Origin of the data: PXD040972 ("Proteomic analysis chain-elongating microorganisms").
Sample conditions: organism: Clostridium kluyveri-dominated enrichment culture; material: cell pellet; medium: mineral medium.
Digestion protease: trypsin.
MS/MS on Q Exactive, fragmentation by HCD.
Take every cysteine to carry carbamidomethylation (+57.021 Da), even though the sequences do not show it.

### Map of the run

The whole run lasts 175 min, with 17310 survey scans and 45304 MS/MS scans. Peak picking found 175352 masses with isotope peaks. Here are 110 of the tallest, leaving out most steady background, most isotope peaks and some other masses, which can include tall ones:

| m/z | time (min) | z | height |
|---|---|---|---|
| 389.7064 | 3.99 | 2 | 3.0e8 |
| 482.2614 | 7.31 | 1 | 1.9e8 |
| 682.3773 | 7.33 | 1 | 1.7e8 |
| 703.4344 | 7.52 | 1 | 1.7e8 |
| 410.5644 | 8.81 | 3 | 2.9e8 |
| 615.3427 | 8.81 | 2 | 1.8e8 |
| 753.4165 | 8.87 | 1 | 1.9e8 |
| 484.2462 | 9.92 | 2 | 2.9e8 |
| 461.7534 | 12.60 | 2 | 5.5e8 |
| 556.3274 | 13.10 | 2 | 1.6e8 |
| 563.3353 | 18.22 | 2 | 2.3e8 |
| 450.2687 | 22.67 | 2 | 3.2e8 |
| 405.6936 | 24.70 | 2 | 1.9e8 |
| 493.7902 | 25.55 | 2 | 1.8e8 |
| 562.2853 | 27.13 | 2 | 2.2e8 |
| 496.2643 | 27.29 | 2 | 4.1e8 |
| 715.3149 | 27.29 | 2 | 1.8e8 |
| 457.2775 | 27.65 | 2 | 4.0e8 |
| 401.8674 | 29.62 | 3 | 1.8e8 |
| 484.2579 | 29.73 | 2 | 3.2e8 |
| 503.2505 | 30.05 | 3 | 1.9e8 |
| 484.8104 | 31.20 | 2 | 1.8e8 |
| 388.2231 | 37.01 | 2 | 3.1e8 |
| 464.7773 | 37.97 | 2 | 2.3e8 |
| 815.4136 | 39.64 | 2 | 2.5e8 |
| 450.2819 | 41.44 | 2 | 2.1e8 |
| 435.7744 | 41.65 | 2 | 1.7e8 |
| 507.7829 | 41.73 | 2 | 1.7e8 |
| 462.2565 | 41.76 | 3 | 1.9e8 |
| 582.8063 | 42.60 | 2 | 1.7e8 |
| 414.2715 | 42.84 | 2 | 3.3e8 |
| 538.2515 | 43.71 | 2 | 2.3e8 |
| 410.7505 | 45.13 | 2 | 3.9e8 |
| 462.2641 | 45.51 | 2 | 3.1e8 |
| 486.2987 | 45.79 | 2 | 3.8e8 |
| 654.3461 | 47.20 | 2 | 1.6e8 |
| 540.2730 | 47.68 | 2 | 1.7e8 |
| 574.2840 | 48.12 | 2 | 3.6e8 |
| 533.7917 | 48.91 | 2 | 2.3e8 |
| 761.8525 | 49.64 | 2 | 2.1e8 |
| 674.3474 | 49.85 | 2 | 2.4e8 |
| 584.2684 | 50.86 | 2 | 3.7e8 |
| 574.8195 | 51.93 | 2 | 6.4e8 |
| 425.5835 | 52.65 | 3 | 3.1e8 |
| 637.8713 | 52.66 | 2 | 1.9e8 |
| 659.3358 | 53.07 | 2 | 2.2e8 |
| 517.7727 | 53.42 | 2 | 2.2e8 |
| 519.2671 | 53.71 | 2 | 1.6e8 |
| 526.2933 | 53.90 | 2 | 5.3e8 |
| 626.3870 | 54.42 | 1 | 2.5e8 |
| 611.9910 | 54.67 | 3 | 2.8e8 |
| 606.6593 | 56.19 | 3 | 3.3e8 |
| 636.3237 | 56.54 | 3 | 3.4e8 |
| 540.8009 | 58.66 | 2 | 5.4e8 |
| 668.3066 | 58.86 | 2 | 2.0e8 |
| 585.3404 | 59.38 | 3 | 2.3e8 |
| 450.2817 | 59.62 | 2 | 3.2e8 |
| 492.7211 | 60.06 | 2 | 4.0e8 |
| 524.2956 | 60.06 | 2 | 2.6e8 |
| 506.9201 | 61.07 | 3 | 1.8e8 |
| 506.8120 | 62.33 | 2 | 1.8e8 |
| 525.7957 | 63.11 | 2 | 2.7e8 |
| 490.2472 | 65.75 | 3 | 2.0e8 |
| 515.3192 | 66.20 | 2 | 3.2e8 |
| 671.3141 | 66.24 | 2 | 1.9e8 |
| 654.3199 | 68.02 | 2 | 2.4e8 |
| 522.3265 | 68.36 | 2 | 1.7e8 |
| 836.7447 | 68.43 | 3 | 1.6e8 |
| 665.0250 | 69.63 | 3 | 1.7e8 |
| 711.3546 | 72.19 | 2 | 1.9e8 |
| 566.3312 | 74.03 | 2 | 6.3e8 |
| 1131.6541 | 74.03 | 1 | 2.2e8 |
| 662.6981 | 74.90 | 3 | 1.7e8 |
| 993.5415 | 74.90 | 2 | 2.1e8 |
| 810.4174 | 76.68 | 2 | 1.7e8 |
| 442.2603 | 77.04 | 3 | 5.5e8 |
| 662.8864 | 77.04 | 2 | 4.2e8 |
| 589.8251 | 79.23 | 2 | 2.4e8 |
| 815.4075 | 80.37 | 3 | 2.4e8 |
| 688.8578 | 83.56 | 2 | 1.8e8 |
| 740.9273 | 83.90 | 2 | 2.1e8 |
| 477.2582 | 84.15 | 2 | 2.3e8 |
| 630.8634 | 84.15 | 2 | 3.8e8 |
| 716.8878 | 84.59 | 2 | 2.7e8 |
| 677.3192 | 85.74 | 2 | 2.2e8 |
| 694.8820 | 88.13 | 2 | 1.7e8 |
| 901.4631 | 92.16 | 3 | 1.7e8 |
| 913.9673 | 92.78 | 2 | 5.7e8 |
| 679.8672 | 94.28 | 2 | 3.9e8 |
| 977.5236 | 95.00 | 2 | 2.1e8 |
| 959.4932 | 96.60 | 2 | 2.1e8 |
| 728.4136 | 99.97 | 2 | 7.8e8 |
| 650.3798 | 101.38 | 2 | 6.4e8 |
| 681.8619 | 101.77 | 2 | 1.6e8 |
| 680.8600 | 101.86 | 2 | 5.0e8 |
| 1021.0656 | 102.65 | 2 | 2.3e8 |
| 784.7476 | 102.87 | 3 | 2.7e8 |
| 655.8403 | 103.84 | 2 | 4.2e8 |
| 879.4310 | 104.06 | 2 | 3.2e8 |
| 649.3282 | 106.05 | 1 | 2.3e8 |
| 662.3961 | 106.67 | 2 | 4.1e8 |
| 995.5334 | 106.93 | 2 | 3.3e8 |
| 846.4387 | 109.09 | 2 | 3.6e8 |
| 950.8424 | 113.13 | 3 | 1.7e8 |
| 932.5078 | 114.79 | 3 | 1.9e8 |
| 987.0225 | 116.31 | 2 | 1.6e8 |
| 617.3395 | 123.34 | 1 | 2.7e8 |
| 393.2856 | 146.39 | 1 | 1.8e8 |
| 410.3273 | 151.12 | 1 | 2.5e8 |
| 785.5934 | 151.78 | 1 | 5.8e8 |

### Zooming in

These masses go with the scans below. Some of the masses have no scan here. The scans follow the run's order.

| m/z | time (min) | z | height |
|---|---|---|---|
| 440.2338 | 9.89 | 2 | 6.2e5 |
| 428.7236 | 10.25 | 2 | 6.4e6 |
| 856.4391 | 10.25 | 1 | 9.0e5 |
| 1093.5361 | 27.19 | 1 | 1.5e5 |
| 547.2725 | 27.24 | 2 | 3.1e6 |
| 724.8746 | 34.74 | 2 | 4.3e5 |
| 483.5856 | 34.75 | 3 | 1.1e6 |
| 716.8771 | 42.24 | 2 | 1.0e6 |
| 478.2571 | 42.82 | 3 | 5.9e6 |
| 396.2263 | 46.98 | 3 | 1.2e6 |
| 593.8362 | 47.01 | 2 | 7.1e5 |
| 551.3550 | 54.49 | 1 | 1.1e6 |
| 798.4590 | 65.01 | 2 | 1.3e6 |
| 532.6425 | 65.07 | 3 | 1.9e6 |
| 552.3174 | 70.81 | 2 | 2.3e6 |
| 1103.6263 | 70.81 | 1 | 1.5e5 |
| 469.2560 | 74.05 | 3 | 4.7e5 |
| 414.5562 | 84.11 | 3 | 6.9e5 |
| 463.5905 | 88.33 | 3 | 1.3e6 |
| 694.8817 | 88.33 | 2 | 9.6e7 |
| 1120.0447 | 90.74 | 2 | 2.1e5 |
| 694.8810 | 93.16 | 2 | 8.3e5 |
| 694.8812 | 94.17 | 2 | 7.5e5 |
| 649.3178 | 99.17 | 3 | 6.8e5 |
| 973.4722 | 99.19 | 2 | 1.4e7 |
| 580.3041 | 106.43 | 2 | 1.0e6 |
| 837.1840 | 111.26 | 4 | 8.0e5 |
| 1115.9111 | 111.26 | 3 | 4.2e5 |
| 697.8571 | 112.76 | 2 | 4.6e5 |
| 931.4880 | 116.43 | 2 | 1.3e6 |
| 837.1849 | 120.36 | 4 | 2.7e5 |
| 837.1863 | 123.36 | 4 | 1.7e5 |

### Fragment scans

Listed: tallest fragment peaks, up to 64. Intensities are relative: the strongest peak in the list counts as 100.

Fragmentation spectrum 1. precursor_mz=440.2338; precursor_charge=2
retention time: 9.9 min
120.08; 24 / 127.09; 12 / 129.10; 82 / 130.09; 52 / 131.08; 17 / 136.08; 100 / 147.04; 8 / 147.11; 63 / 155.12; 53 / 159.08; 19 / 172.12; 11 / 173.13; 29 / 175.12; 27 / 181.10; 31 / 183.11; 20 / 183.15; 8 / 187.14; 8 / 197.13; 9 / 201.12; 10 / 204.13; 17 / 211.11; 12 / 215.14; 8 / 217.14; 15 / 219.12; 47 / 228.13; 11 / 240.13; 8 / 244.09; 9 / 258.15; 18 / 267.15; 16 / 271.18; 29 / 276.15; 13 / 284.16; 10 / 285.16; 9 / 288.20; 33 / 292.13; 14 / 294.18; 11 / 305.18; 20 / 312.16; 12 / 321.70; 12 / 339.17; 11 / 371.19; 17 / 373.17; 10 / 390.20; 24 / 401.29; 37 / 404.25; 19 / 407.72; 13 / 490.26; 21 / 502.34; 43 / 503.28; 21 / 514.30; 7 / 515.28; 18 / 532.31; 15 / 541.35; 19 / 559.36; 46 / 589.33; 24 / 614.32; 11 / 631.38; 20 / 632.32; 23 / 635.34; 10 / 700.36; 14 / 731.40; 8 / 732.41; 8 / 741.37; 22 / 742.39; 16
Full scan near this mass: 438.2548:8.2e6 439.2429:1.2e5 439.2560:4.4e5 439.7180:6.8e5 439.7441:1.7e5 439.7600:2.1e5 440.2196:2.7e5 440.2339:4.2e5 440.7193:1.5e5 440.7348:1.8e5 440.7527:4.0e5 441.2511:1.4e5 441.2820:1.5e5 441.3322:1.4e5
Top candidate: M(+15.99)TVQGSLK
Conf.: 99%
Ion assignments: 129.10 [y1-H2O] | 130.09 [y1-NH3] | 147.11 [y1] | 258.15 [y5-NH3++] | 284.16 [b3-CH4SO] | 404.25 [y4] | 514.30 [y5-H2O] | 515.28 [y5-NH3] | 532.31 [y5] | 631.38 [y6]

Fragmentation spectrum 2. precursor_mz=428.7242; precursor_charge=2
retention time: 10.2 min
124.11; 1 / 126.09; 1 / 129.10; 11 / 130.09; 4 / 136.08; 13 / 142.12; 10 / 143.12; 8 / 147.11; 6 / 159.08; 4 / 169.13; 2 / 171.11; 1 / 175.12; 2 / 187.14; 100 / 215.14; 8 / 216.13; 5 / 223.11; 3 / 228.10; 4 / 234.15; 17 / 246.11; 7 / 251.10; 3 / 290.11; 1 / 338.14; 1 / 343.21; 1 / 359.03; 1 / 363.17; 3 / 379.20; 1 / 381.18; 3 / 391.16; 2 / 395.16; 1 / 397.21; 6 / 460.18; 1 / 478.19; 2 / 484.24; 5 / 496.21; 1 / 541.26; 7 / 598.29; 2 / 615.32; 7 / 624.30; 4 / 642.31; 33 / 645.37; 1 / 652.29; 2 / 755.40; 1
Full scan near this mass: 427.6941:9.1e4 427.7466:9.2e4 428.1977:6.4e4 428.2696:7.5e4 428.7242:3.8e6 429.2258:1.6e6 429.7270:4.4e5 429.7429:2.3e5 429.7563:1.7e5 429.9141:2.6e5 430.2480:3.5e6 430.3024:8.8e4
Top candidate: TITGSYSK
Conf.: 99%
Ion assignments: 129.10 [y1-H2O] | 130.09 [y1-NH3] | 136.08 [immonium Y] | 147.11 [y1] | 159.08 [TG internal] | 187.14 [a2] | 215.14 [b2] | 216.13 [y2-H2O] | 223.11 [SY-CO internal] | 228.10 [TGS-H2O internal] | 234.15 [y2] | 246.11 [TGS internal] | 251.10 [SY internal] | 338.14 [SYS internal] | 379.20 [y3-H2O] | 395.16 [GSYS internal] | 397.21 [y3] | 484.24 [y4] | 541.26 [y5] | 624.30 [y6-H2O] | 642.31 [y6] | 755.40 [y7]

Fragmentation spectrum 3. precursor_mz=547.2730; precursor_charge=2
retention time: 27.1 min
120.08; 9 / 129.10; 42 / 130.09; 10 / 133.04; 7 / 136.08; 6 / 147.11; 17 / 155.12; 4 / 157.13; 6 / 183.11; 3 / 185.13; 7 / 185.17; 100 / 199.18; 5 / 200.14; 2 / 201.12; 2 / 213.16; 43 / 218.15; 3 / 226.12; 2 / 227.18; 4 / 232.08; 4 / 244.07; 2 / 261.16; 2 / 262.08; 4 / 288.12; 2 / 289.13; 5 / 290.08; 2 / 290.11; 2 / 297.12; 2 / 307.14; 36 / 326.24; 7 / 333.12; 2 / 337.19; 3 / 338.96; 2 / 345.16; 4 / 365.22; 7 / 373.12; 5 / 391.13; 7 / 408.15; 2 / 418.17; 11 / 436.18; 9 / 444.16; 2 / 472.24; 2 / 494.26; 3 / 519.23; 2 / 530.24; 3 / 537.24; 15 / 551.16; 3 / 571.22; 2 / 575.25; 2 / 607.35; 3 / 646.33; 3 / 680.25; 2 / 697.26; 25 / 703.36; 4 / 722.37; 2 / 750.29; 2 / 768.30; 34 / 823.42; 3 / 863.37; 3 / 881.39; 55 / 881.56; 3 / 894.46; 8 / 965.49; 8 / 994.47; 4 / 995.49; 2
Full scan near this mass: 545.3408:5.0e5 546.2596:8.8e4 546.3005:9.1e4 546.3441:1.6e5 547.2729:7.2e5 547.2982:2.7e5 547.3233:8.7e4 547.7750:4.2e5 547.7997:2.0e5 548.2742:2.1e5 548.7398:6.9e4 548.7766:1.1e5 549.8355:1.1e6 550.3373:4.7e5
Top candidate: VILACTECK
Conf.: 99%
Ion assignments: 129.10 [y1-H2O] | 130.09 [y1-NH3] | 133.04 [immonium C(cam)] | 147.11 [y1] | 157.13 [LA-CO internal] | 185.13 [LA internal] | 185.17 [a2] | 199.18 [IL-CO internal] | 213.16 [b2] | 227.18 [IL internal] | 232.08 [AC internal] | 244.07 [CT-H2O internal] | 262.08 [CT internal] | 289.13 [y2-H2O] | 290.08 [EC internal] | 290.11 [y2-NH3] | 307.14 [y2] | 326.24 [b3] | 333.12 [ACT internal] | 345.16 [LAC internal] | 373.12 [CTE-H2O internal] | 391.13 [CTE internal] | 418.17 [y3-H2O] | 436.18 [y3] | 519.23 [y4-H2O] | 537.24 [y4] | 551.16 [CTEC internal] | 680.25 [y5-NH3] | 697.26 [y5] | 750.29 [y6-H2O] | 768.30 [y6] | 863.37 [y7-H2O] | 881.39 [y7] | 994.47 [y8]

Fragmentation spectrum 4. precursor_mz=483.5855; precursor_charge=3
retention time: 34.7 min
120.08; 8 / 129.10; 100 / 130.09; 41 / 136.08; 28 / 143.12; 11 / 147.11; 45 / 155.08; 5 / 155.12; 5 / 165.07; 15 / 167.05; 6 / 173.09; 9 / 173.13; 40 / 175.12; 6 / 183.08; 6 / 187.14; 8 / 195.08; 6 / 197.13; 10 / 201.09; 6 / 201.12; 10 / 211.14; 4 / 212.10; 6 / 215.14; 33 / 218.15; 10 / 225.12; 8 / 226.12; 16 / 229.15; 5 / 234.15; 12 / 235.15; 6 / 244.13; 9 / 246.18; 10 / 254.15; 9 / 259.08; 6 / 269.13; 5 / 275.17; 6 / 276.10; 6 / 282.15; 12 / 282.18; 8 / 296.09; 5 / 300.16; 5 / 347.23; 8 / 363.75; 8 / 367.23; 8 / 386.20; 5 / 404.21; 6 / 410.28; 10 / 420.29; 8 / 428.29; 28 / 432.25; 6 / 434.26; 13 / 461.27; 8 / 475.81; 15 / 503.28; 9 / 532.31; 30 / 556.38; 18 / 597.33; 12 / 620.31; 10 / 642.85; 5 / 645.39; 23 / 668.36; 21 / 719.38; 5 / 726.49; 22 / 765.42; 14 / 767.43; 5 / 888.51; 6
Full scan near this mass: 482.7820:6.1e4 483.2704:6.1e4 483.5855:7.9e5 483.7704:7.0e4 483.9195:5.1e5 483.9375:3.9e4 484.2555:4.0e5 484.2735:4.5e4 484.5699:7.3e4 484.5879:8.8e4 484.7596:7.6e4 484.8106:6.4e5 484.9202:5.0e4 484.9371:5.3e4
Top candidate: M(+15.99)QEGVDKLANTVK
Conf.: 99%
Ion assignments: 129.10 [y1-H2O] | 130.09 [y1-NH3] | 147.11 [y1] | 212.10 [b2-CH4SO] | 229.15 [y2-NH3] | 246.18 [y2] | 259.08 [b2-NH3] | 276.10 [b2] | 347.23 [y3] | 386.20 [ANTV internal] | 461.27 [y4] | 532.31 [y5] | 642.85 [y12-NH3++] | 645.39 [y6] | 888.51 [y8]

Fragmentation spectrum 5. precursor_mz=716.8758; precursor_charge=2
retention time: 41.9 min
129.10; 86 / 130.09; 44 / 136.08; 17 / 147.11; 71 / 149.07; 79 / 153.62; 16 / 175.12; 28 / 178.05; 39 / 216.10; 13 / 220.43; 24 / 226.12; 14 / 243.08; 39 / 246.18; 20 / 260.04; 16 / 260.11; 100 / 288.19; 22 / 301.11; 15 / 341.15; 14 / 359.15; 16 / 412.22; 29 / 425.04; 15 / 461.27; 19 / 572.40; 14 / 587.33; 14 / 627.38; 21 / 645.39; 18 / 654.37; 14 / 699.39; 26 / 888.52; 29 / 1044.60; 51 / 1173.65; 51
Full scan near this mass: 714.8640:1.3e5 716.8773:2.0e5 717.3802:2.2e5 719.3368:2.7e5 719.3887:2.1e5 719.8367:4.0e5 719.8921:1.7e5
Against scan 4, this peptide measures about 16.00 Da lighter. Recurring here: that scan's y1, y2, y4, y6 and y8. Shifted by that mass: that scan's b2 to 260.11.
Top candidate: MQEGVDKLANTVK
Conf.: 99%
Ion assignments: 129.10 [y1-H2O] | 130.09 [y1-NH3] | 147.11 [y1] | 216.10 [NT internal] | 243.08 [b2-NH3] | 246.18 [y2] | 260.11 [b2] | 461.27 [y4] | 587.33 [y11++] | 627.38 [y6-H2O] | 645.39 [y6] | 888.52 [y8] | 1044.60 [y10] | 1173.65 [y11]

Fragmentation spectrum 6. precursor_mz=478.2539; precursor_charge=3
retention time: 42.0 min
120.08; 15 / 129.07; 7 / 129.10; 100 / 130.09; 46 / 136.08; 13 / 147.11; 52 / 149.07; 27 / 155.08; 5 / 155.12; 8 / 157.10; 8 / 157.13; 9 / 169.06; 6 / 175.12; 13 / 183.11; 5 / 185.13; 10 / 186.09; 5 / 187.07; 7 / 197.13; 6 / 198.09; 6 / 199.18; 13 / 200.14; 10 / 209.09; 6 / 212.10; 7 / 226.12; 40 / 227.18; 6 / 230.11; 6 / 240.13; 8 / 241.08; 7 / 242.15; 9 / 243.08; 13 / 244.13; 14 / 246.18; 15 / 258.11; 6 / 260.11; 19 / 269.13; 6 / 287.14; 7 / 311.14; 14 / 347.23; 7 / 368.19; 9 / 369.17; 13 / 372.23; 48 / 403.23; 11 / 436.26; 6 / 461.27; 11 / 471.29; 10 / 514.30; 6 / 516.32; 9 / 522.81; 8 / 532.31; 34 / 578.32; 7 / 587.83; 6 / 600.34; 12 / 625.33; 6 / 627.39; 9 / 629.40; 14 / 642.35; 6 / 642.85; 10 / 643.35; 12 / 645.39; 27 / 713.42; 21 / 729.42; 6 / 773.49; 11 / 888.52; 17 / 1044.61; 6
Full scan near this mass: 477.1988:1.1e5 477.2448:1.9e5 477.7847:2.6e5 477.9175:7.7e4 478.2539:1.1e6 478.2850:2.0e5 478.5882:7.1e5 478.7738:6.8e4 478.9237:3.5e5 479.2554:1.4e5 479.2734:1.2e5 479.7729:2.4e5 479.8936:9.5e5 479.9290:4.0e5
The same neutral mass as scan 5, at another charge and at about the same time. Recurring here: that scan's b2, y1, y2, y4, y6, y8 and y10.
Top candidate: MQEGVDKLANTVK
Conf.: 99%
Ion assignments: 129.10 [y1-H2O] | 130.09 [y1-NH3] | 147.11 [y1] | 243.08 [b2-NH3] | 246.18 [y2] | 260.11 [b2] | 269.13 [ANT-H2O internal] | 287.14 [ANT internal] | 347.23 [y3] | 461.27 [y4] | 514.30 [y5-H2O] | 522.81 [y10++] | 532.31 [y5] | 578.32 [y11-H2O++] | 627.39 [y6-H2O] | 642.35 [y12-H2O++] | 645.39 [y6] | 773.49 [y7] | 888.52 [y8] | 1044.61 [y10]

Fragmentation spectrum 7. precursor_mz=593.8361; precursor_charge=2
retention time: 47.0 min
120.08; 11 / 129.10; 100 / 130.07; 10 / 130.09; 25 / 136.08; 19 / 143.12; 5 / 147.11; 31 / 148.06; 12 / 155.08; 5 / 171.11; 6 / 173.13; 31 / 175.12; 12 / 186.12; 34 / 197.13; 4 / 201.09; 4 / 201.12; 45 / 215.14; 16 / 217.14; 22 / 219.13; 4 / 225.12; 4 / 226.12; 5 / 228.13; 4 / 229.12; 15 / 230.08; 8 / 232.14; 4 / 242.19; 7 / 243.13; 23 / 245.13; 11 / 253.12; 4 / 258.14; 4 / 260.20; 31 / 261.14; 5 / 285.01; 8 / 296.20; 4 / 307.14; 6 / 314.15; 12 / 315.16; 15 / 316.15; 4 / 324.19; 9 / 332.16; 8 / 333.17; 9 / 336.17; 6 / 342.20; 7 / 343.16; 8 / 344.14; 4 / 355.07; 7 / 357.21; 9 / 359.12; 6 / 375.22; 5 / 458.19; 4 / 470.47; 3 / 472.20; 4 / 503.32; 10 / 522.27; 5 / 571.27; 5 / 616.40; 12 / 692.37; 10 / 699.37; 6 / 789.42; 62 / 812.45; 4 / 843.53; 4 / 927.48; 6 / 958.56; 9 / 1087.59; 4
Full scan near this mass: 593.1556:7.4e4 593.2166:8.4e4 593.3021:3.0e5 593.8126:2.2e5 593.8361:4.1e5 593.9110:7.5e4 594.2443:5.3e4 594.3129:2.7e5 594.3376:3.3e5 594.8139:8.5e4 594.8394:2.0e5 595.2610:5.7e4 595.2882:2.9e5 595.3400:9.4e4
Top candidate: VEDNIIKDIK
Conf.: 99%
Ion assignments: 129.10 [y1-H2O] | 130.09 [y1-NH3] | 147.11 [y1] | 201.12 [a2] | 229.12 [b2] | 242.19 [y2-H2O] | 260.20 [y2] | 316.15 [a3] | 343.16 [DNI internal] | 344.14 [b3] | 357.21 [y3-H2O] | 359.12 [EDN internal] | 375.22 [y3] | 458.19 [b4] | 472.20 [EDNI internal] | 503.32 [y4] | 571.27 [b5] | 616.40 [y5] | 812.45 [b7] | 843.53 [y7] | 927.48 [b8] | 958.56 [y8] | 1087.59 [y9]

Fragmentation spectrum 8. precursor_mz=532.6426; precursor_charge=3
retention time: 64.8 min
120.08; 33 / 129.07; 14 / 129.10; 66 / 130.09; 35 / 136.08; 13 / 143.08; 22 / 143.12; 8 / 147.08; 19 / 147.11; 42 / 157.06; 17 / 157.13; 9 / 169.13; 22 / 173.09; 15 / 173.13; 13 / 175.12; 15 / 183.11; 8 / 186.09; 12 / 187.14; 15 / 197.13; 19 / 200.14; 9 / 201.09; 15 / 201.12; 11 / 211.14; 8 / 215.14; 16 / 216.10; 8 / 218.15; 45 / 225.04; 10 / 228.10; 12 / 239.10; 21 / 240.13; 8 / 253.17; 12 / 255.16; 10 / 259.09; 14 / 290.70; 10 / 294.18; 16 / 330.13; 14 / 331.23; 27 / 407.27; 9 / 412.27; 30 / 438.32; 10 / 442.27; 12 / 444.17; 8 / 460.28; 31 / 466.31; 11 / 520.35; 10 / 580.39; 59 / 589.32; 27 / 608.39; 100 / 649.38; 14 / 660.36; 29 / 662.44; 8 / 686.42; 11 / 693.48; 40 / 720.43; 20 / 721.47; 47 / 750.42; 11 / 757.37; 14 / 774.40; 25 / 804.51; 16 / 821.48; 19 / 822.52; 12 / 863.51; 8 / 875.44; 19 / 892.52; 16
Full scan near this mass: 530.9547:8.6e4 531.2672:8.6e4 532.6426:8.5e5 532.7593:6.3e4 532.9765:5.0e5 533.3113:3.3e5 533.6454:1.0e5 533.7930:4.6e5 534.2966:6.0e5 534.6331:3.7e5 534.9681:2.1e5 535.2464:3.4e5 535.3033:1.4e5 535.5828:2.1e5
Top candidate: AAIRPVLTNAEELAK
Conf.: 99%
Ion assignments: 129.10 [y1-H2O] | 130.09 [y1-NH3] | 143.08 [b2] | 147.11 [y1] | 169.13 [PV-CO internal] | 173.09 [AE-CO internal] | 186.09 [NA internal] | 187.14 [LT-CO internal] | 197.13 [PV internal] | 200.14 [y2-H2O] | 201.09 [AE internal] | 201.12 [y2-NH3] | 215.14 [LT internal] | 216.10 [TN internal] | 218.15 [y2] | 255.16 [b5++] | 259.09 [EE internal] | 330.13 [AEE internal] | 331.23 [y3] | 412.27 [b4] | 442.27 [y4-H2O] | 444.17 [NAEE internal] | 460.28 [y4] | 466.31 [IRPV internal] | 580.39 [a6] | 589.32 [y5] | 608.39 [b6] | 660.36 [y6] | 693.48 [a7] | 721.47 [b7] | 757.37 [y7-NH3] | 774.40 [y7] | 804.51 [b8-H2O] | 822.52 [b8] | 875.44 [y8]

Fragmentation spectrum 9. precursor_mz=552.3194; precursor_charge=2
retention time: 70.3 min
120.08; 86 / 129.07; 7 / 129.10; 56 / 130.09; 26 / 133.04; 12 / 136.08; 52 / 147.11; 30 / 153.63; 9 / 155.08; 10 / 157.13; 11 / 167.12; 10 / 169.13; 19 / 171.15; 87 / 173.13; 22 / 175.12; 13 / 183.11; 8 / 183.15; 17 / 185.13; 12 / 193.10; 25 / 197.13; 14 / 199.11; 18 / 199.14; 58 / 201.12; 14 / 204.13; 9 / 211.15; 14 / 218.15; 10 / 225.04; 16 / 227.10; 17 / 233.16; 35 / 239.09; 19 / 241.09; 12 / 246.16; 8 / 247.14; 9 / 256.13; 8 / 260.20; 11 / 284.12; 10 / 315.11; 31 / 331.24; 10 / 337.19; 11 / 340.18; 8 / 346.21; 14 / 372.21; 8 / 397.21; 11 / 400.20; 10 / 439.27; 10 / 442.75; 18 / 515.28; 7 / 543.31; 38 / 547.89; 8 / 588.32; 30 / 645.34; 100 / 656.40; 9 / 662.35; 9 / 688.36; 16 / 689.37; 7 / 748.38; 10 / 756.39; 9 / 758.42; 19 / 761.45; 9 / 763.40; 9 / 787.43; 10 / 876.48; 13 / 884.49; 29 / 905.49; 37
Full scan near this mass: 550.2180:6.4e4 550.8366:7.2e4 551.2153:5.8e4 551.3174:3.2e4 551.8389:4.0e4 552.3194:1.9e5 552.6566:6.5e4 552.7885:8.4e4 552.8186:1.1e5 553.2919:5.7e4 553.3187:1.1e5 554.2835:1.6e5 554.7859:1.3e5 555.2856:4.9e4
Top candidate: VVFIGPCIAK
Conf.: 99%
Ion assignments: 120.08 [immonium F] | 129.10 [y1-H2O] | 130.09 [y1-NH3] | 133.04 [immonium C(cam)] | 147.11 [y1] | 155.08 [GP internal] | 157.13 [IA-CO internal] | 171.15 [a2] | 185.13 [IA internal] | 199.14 [b2] | 201.12 [y2-NH3] | 218.15 [y2] | 247.14 [VF internal] | 315.11 [GPC internal] | 331.24 [y3] | 346.21 [b3] | 543.31 [parent-H2O++] | 588.32 [y5] | 645.34 [y6] | 758.42 [y7] | 905.49 [y8]

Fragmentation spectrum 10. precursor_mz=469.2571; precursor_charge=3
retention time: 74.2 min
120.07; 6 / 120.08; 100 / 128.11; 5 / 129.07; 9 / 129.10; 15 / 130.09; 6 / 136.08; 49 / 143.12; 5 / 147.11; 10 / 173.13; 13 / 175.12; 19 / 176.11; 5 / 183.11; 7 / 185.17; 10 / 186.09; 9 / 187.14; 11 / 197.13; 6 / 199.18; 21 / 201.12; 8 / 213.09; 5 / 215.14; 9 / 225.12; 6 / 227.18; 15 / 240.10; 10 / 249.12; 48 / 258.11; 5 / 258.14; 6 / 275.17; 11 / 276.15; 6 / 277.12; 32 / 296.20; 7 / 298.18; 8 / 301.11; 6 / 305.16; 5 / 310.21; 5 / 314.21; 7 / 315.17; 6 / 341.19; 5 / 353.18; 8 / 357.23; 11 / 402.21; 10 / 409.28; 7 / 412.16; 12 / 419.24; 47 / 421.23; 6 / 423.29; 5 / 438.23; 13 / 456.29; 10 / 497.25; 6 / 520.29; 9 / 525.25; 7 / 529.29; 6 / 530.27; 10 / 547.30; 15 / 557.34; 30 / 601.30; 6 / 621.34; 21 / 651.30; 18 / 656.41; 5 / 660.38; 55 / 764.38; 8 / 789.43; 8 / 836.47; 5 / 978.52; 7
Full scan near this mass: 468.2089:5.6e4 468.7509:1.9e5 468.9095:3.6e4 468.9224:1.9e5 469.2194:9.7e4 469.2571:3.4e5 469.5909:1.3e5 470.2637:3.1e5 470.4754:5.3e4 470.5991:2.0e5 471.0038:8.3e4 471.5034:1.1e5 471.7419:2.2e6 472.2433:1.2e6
Top candidate: EQIGSGLVTVM(+15.99)VR with an M+1 precursor
Conf.: 80%
Ion assignments: 175.12 [y1] | 240.10 [b2-H2O] | 258.11 [b2] | 353.18 [b3-H2O] | 357.23 [y3-CH4SO] | 421.23 [y3] | 456.29 [y4-CH4SO] | 520.29 [y4] | 557.34 [y5-CH4SO] | 621.34 [y5] | 656.41 [y6-CH4SO]

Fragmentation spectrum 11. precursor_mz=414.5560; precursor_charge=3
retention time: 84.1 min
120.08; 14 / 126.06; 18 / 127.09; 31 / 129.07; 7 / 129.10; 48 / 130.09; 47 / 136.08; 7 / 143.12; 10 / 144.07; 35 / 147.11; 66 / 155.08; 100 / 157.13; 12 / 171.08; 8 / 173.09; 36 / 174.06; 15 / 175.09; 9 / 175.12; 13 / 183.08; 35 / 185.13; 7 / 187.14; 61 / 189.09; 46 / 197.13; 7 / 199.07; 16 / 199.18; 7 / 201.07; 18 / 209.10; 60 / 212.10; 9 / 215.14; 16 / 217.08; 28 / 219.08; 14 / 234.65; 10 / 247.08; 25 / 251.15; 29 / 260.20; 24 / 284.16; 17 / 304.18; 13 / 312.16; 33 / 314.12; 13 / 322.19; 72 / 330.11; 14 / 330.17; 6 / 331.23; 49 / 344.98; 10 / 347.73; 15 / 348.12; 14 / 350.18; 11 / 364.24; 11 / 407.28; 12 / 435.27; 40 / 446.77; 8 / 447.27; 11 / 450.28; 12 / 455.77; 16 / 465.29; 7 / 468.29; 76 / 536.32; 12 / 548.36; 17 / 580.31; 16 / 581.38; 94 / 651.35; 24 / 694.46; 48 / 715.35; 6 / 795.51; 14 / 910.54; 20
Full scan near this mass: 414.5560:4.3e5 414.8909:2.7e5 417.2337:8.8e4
Top candidate: EAMDTLLHALK
Conf.: 99%
Ion assignments: 129.10 [y1-H2O] | 130.09 [y1-NH3] | 147.11 [y1] | 173.09 [a2] | 183.08 [b2-H2O] | 234.65 [y4++] | 260.20 [y2] | 312.16 [DTL-H2O internal] | 314.12 [b3-H2O] | 322.19 [LHA internal] | 330.11 [MDT-H2O internal] | 330.17 [DTL internal] | 331.23 [y3] | 347.73 [y6++] | 348.12 [MDT internal] | 364.24 [LLH internal] | 435.27 [LLHA internal] | 446.77 [y8-H2O++] | 450.28 [y4-H2O] | 455.77 [y8++] | 468.29 [y4] | 581.38 [y5] | 694.46 [y6] | 795.51 [y7] | 910.54 [y8]

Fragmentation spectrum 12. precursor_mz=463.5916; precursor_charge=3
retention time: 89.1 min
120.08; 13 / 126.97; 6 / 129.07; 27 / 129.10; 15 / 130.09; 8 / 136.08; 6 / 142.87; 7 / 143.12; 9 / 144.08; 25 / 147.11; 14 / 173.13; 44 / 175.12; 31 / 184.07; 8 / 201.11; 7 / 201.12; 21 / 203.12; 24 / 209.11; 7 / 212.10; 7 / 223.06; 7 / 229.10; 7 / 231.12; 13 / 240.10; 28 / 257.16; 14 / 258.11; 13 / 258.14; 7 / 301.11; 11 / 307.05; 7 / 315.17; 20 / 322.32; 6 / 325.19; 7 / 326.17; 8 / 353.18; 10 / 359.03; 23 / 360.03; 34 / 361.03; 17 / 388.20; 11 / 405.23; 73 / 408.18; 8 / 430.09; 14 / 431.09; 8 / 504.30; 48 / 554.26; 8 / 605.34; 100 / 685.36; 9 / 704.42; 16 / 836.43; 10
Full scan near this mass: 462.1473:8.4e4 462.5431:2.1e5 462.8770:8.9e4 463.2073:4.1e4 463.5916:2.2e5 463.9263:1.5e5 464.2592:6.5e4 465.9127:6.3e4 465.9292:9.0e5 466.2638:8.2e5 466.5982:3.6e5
Top candidate: EQIGSGLVTVMVR
Conf.: 99%
Ion assignments: 173.13 [VT-CO internal] | 175.12 [y1] | 201.12 [VT internal] | 203.12 [VM-CO internal] | 231.12 [VM internal] | 240.10 [b2-H2O] | 257.16 [y2-NH3] | 258.11 [b2] | 258.14 [IGS internal] | 315.17 [IGSG internal] | 353.18 [b3-H2O] | 388.20 [y3-NH3] | 405.23 [y3] | 504.30 [y4] | 554.26 [b6-H2O] | 605.34 [y5] | 685.36 [b7] | 704.42 [y6]

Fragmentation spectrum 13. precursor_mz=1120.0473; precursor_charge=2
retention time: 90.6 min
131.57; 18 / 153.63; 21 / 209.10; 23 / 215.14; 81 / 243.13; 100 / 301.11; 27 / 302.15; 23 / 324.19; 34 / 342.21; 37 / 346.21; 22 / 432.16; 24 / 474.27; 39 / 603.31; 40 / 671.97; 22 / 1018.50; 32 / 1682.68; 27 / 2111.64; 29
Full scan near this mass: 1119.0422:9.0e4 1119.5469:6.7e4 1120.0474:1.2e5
Top candidate: EIVMANDMTITNSTIEQAQK with an M+2 precursor
Conf.: 90%
Ion assignments: 215.14 [a2] | 243.13 [b2] | 302.15 [VMA internal] | 324.19 [b3-H2O] | 342.21 [b3] | 346.21 [y3] | 432.16 [MAND internal] | 474.27 [y4] | 603.31 [y5] | 1018.50 [y9]

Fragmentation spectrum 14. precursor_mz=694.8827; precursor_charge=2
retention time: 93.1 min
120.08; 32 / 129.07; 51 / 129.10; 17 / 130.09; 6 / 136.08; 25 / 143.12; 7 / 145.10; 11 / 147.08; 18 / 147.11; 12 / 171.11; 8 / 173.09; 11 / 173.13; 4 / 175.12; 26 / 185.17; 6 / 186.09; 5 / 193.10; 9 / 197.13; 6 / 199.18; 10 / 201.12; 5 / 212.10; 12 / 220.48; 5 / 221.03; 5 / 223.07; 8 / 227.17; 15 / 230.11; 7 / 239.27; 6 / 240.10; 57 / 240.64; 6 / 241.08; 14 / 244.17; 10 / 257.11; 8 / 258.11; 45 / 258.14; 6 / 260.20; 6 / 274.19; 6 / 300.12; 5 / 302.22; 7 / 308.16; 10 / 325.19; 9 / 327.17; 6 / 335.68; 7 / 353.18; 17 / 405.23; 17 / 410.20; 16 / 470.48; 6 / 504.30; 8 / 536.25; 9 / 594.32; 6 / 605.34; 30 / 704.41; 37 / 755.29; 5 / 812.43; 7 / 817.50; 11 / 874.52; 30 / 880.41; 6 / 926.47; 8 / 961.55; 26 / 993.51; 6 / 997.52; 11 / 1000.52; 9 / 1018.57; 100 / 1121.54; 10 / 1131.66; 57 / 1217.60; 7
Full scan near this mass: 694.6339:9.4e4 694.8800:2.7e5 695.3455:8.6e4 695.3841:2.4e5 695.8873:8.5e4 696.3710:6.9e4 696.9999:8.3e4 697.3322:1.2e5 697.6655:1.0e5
Same neutral mass as scan 12, at another charge, but 4 min later. Shared peaks include scan 12's b2, y1, y3, y4, y5 and y6.
Top candidate: EQIGSGLVTVMVR
Conf.: 99%
Ion assignments: 143.12 [IG-CO internal] | 171.11 [IG internal] | 173.13 [VT-CO internal] | 175.12 [y1] | 201.12 [VT internal] | 230.11 [a2] | 240.10 [b2-H2O] | 241.08 [b2-NH3] | 258.11 [b2] | 258.14 [IGS internal] | 274.19 [y2] | 353.18 [b3-H2O] | 405.23 [y3] | 410.20 [b4-H2O] | 504.30 [y4] | 605.34 [y5] | 704.41 [y6] | 817.50 [y7] | 874.52 [y8] | 961.55 [y9] | 1018.57 [y10] | 1131.66 [y11]

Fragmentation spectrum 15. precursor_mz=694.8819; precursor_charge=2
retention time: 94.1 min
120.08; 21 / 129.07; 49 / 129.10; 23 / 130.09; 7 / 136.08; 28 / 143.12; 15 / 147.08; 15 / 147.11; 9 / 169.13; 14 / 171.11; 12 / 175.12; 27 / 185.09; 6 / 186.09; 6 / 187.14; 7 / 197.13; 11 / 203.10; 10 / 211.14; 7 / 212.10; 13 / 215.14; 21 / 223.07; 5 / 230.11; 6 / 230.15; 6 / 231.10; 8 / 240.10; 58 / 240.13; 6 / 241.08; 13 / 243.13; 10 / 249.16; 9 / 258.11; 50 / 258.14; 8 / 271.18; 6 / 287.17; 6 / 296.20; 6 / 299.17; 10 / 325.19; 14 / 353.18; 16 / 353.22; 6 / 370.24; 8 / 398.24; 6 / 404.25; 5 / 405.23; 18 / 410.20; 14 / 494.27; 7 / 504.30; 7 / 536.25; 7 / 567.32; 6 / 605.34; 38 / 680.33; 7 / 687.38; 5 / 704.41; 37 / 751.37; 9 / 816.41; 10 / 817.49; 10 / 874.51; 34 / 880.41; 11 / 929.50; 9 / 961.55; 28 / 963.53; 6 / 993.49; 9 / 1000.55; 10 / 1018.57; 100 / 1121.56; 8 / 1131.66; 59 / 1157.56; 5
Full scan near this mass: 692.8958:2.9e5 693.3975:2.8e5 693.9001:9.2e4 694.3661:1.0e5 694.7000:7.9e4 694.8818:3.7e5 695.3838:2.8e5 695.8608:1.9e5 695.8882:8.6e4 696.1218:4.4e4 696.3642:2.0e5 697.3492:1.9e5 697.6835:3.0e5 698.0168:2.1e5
The same precursor as scan 14. The peaks in common include scan 14's y4, y5, y6, y7, y8, y9, y10 and y11.
Top candidate: EQIGSGLVTVMVR
Conf.: 99%
Ion assignments: 143.12 [IG-CO internal] | 171.11 [IG internal] | 175.12 [y1] | 230.11 [a2] | 240.10 [b2-H2O] | 240.13 [IGS-H2O internal] | 241.08 [b2-NH3] | 258.11 [b2] | 258.14 [IGS internal] | 299.17 [QIG internal] | 353.18 [b3-H2O] | 405.23 [y3] | 410.20 [b4-H2O] | 504.30 [y4] | 605.34 [y5] | 704.41 [y6] | 817.49 [y7] | 874.51 [y8] | 961.55 [y9] | 1000.55 [y10-H2O] | 1018.57 [y10] | 1131.66 [y11]

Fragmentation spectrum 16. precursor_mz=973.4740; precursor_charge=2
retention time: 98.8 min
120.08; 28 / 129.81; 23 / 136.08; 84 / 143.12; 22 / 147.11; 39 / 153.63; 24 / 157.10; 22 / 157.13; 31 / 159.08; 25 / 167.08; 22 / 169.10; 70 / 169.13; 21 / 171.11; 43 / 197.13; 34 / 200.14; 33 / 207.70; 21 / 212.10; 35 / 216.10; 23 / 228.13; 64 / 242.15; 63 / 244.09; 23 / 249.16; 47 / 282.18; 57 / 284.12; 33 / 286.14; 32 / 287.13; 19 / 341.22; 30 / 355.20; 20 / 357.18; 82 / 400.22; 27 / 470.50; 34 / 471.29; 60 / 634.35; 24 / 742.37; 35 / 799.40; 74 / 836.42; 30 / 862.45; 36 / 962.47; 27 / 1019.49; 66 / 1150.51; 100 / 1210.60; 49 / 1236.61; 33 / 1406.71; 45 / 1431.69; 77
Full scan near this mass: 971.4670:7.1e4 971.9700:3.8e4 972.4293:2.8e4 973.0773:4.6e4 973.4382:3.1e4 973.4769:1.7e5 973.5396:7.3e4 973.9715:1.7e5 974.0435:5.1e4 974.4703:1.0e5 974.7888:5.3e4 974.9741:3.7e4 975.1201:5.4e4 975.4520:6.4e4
Top candidate: ASAGLDPAIMGYGPYYATK
Conf.: 99%
Ion assignments: 136.08 [immonium Y] | 147.11 [y1] | 159.08 [b2] | 212.10 [b3-H2O] | 216.10 [SAG internal] | 242.15 [AGL internal] | 282.18 [PAI internal] | 284.12 [DPA internal] | 286.14 [GLD internal] | 287.13 [b4] | 357.18 [AGLD internal] | 400.22 [b5] | 742.37 [y6] | 799.40 [y7] | 962.47 [y8] | 1019.49 [y9] | 1150.51 [y10] | 1431.69 [y13]

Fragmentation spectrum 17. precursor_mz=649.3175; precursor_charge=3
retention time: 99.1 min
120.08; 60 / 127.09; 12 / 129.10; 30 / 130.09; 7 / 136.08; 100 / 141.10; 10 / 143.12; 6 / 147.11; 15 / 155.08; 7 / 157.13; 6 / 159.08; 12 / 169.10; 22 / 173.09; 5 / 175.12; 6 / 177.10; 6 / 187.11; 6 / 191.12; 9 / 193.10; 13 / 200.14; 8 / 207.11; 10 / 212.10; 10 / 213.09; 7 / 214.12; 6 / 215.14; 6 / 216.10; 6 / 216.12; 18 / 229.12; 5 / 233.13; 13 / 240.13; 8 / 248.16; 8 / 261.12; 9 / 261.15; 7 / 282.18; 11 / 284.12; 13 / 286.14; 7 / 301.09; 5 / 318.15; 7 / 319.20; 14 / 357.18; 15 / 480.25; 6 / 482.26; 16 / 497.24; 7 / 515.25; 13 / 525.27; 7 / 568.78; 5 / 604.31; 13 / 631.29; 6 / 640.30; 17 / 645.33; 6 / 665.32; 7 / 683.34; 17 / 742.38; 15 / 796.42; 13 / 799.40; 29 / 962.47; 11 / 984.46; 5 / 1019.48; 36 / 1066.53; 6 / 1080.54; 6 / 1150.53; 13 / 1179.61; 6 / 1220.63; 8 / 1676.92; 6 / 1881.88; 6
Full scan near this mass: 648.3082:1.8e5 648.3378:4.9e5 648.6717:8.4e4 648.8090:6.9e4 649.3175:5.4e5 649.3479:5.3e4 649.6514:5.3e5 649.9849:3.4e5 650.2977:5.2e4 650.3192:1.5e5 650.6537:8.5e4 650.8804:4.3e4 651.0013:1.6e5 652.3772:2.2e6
The same neutral mass as scan 16, in a different charge state and at about the same time. The peaks in common include scan 16's b2, y1, y6, y7, y8, y9 and y10.
Top candidate: ASAGLDPAIMGYGPYYATK
Conf.: 99%
Ion assignments: 127.09 [GP-CO internal] | 129.10 [y1-H2O] | 130.09 [y1-NH3] | 136.08 [immonium Y] | 141.10 [PA-CO internal] | 147.11 [y1] | 155.08 [GP internal] | 159.08 [b2] | 169.10 [PA internal] | 173.09 [AT internal] | 212.10 [b3-H2O] | 213.09 [DP internal] | 229.12 [LD internal] | 233.13 [PY-CO internal] | 248.16 [y2] | 261.12 [PY internal] | 282.18 [PAI internal] | 284.12 [DPA internal] | 286.14 [GLD internal] | 318.15 [YGP internal] | 319.20 [y3] | 357.18 [AGLD internal] | 482.26 [y4] | 497.24 [b6-H2O] | 515.25 [b6] | 645.33 [y5] | 665.32 [b8-H2O] | 683.34 [b8] | 742.38 [y6] | 796.42 [b9] | 799.40 [y7] | 962.47 [y8] | 1019.48 [y9] | 1150.53 [y10]

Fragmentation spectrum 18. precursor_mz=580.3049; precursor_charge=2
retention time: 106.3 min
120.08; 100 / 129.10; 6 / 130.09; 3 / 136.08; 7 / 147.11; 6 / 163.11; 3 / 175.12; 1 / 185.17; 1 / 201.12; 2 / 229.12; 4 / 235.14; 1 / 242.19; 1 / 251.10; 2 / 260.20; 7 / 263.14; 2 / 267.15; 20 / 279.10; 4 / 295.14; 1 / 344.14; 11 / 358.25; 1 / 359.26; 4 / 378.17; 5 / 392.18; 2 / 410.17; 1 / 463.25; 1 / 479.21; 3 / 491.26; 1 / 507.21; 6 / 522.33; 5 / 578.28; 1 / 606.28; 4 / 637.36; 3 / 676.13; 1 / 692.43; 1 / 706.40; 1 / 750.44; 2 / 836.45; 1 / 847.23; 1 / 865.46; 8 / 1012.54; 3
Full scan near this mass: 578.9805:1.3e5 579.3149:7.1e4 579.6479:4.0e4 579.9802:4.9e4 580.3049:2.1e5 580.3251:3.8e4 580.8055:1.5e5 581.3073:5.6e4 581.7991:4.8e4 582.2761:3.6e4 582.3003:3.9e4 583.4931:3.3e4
Top candidate: FFDLDYVIK
Conf.: 99%
Ion assignments: 120.08 [immonium F] | 129.10 [y1-H2O] | 130.09 [y1-NH3] | 136.08 [immonium Y] | 147.11 [y1] | 201.12 [DL-CO internal] | 229.12 [DL internal] | 235.14 [YV-CO internal] | 242.19 [y2-H2O] | 251.10 [DY-CO internal] | 260.20 [y2] | 263.14 [YV internal] | 267.15 [a2] | 279.10 [DY internal] | 295.14 [b2] | 344.14 [DLD internal] | 359.26 [y3] | 378.17 [DYV internal] | 392.18 [LDY internal] | 410.17 [b3] | 507.21 [DLDY internal] | 522.33 [y4] | 637.36 [y5] | 750.44 [y6] | 865.46 [y7] | 1012.54 [y8]

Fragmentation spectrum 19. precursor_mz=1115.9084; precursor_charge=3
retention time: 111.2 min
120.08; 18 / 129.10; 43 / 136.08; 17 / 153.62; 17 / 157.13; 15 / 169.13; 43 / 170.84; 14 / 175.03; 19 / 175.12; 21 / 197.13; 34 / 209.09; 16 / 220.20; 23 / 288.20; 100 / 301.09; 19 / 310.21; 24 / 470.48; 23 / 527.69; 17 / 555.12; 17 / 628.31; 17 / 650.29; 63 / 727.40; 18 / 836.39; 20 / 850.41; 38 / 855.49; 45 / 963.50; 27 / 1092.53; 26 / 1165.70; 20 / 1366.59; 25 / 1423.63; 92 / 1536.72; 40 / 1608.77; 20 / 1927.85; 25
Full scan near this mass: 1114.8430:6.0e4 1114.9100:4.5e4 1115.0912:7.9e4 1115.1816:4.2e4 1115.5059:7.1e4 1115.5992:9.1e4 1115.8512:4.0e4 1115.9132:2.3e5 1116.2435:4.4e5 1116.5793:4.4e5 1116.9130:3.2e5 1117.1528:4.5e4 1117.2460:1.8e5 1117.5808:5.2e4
Top candidate: KLENLEKPVIAAIN(+0.98)GFALGGGCELSLSCDIR
Conf.: 85%
Ion assignments: 120.08 [immonium F] | 169.13 [PV-CO internal] | 175.12 [y1] | 197.13 [PV internal] | 288.20 [y2] | 310.21 [PVI internal] | 650.29 [y5] | 727.40 [b6] | 850.41 [y7] | 855.49 [b7] | 963.50 [y8] | 1092.53 [y9] | 1366.59 [y12] | 1423.63 [y13] | 1536.72 [y14]

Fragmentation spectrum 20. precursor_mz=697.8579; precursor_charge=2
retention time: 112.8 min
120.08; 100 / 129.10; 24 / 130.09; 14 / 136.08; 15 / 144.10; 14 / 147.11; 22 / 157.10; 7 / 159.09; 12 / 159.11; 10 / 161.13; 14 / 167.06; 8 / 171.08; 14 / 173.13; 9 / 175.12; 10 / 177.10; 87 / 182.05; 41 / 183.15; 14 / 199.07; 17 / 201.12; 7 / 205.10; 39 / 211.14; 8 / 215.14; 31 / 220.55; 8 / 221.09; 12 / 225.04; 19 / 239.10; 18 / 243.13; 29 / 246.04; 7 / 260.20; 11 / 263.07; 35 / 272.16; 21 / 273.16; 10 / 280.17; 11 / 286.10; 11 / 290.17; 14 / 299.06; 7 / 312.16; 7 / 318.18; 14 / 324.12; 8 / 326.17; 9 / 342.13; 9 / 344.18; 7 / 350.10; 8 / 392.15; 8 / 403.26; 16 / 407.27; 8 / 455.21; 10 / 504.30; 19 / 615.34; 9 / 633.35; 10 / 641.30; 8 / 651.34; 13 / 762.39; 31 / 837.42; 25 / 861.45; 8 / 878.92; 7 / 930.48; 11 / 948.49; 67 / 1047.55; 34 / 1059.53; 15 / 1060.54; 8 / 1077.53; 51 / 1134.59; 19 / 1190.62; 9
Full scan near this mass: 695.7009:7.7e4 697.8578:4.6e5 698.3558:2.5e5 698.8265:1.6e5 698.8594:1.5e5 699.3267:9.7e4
Top candidate: GFIESVEETLE(+14.02)K
Conf.: 90%
Ion assignments: 120.08 [immonium F] | 129.10 [y1-H2O] | 130.09 [y1-NH3] | 147.11 [y1] | 177.10 [a2] | 205.10 [b2] | 215.14 [TL internal] | 243.13 [IE internal] | 272.16 [y2-H2O] | 290.17 [y2] | 318.18 [b3] | 326.17 [ETL-H2O internal] | 344.18 [ETL internal] | 403.26 [y3] | 504.30 [y4] | 615.34 [y5-H2O] | 633.35 [y5] | 762.39 [y6] | 861.45 [y7] | 930.48 [y8-H2O] | 948.49 [y8] | 1059.53 [y9-H2O] | 1077.53 [y9] | 1190.62 [y10]

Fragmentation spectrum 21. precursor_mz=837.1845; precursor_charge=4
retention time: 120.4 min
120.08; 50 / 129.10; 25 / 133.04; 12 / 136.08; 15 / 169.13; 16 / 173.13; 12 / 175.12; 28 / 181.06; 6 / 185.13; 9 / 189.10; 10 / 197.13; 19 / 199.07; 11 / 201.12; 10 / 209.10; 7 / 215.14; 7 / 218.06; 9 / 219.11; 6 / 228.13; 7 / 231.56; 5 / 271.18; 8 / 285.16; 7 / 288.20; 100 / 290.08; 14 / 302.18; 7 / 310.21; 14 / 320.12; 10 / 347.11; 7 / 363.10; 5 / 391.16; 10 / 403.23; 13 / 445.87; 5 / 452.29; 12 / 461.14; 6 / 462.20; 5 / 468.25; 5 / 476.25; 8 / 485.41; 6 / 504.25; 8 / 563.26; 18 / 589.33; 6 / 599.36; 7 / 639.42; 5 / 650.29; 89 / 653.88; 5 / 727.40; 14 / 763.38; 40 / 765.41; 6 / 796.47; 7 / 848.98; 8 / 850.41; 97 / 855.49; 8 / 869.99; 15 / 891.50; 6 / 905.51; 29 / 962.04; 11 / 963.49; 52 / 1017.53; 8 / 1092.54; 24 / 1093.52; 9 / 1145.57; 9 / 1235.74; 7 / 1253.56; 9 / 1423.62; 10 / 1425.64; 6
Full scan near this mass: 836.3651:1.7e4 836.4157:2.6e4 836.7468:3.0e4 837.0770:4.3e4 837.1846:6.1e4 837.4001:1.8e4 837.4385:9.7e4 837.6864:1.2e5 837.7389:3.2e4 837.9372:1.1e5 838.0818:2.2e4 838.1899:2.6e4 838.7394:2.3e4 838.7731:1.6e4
The same neutral mass as scan 19, in a different charge state, but 9 min later. Shared peaks include that scan's b7, y1, y2, y5, y7, y8, y9 and y13.
Top candidate: KLENLEKPVIAAIN(+0.98)GFALGGGCELSLSCDIR
Conf.: 95%
Ion assignments: 120.08 [immonium F] | 133.04 [immonium C(cam)] | 169.13 [PV-CO internal] | 173.13 [LS-CO internal] | 175.12 [y1] | 185.13 [IA internal] | 197.13 [PV internal] | 201.12 [LS internal] | 218.06 [GC internal] | 219.11 [FA internal] | 228.13 [NL internal] | 271.18 [y2-NH3] | 285.16 [LGGG internal] | 288.20 [y2] | 290.08 [CE internal] | 310.21 [PVI internal] | 320.12 [N(+0.98)GF internal] | 363.10 [SCD internal] | 391.16 [N(+0.98)GFA internal] | 403.23 [y3] | 452.29 [PVIAA internal] | 468.25 [b4-NH3] | 563.26 [y4] | 650.29 [y5] | 653.88 [b12++] | 727.40 [b6] | 763.38 [y6] | 796.47 [b15++] | 850.41 [y7] | 855.49 [b7] | 869.99 [b16++] | 905.51 [b17++] | 962.04 [b18++] | 963.49 [y8] | 1092.54 [y9] | 1235.74 [b11] | 1423.62 [y13]

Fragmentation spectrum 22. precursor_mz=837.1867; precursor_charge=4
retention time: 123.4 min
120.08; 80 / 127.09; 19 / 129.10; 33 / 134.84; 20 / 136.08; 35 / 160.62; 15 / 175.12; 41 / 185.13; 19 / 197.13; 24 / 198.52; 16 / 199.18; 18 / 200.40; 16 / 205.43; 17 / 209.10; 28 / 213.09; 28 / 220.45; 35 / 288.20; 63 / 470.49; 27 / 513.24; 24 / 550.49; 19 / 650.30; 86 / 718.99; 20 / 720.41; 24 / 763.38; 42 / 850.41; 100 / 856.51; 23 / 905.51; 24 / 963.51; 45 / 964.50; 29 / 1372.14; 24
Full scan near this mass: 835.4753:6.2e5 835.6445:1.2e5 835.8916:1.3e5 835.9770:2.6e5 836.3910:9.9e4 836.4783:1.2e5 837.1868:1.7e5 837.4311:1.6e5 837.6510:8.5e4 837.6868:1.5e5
Top candidate: KLENLEKPVIAAIN(+0.98)GFALGGGCELSLSCDIR
Conf.: 50%
Not ruled out: KLEN(+0.98)LEKPVIAAINGFALGGGCELSLSCDIR (10%)
Ion assignments for the leading candidate: 120.08 [immonium F] | 175.12 [y1] | 185.13 [IA internal] | 197.13 [PV internal] | 288.20 [y2] | 650.30 [y5] | 763.38 [y6] | 850.41 [y7] | 905.51 [b17++] | 963.51 [y8]

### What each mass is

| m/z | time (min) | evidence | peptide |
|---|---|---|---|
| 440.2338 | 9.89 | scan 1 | M(+15.99)TVQGSLK |
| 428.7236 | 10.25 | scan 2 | TITGSYSK |
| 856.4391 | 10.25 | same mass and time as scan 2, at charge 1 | TITGSYSK |
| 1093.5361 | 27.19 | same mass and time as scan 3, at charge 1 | VILACTECK |
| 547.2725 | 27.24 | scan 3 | VILACTECK |
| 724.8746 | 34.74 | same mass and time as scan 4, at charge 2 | M(+15.99)QEGVDKLANTVK |
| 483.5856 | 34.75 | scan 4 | M(+15.99)QEGVDKLANTVK |
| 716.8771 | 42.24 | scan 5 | MQEGVDKLANTVK |
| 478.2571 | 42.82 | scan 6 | MQEGVDKLANTVK |
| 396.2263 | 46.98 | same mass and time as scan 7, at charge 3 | VEDNIIKDIK |
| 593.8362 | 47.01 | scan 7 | VEDNIIKDIK |
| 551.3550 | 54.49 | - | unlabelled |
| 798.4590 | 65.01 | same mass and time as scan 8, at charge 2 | AAIRPVLTNAEELAK |
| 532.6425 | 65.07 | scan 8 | AAIRPVLTNAEELAK |
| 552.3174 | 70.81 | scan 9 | VVFIGPCIAK |
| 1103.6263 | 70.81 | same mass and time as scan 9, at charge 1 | VVFIGPCIAK |
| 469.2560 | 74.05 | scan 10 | EQIGSGLVTVM(+15.99)VR with an M+1 precursor (uncertain) |
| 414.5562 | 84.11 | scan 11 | EAMDTLLHALK |
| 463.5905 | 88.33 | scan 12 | EQIGSGLVTVMVR |
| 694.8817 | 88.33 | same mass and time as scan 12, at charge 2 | EQIGSGLVTVMVR |
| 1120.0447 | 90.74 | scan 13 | EIVMANDMTITNSTIEQAQK with an M+2 precursor |
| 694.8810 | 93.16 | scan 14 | EQIGSGLVTVMVR |
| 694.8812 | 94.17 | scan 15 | EQIGSGLVTVMVR |
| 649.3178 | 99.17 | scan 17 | ASAGLDPAIMGYGPYYATK |
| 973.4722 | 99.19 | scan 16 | ASAGLDPAIMGYGPYYATK |
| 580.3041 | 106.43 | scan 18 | FFDLDYVIK |
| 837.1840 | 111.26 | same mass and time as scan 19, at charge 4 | KLENLEKPVIAAIN(+0.98)GFALGGGCELSLSCDIR |
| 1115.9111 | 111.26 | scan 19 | KLENLEKPVIAAIN(+0.98)GFALGGGCELSLSCDIR |
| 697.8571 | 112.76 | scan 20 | GFIESVEETLE(+14.02)K |
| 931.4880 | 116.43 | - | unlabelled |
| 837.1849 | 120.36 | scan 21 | KLENLEKPVIAAIN(+0.98)GFALGGGCELSLSCDIR |
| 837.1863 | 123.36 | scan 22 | KLENLEKPVIAAIN(+0.98)GFALGGGCELSLSCDIR (only a guess) |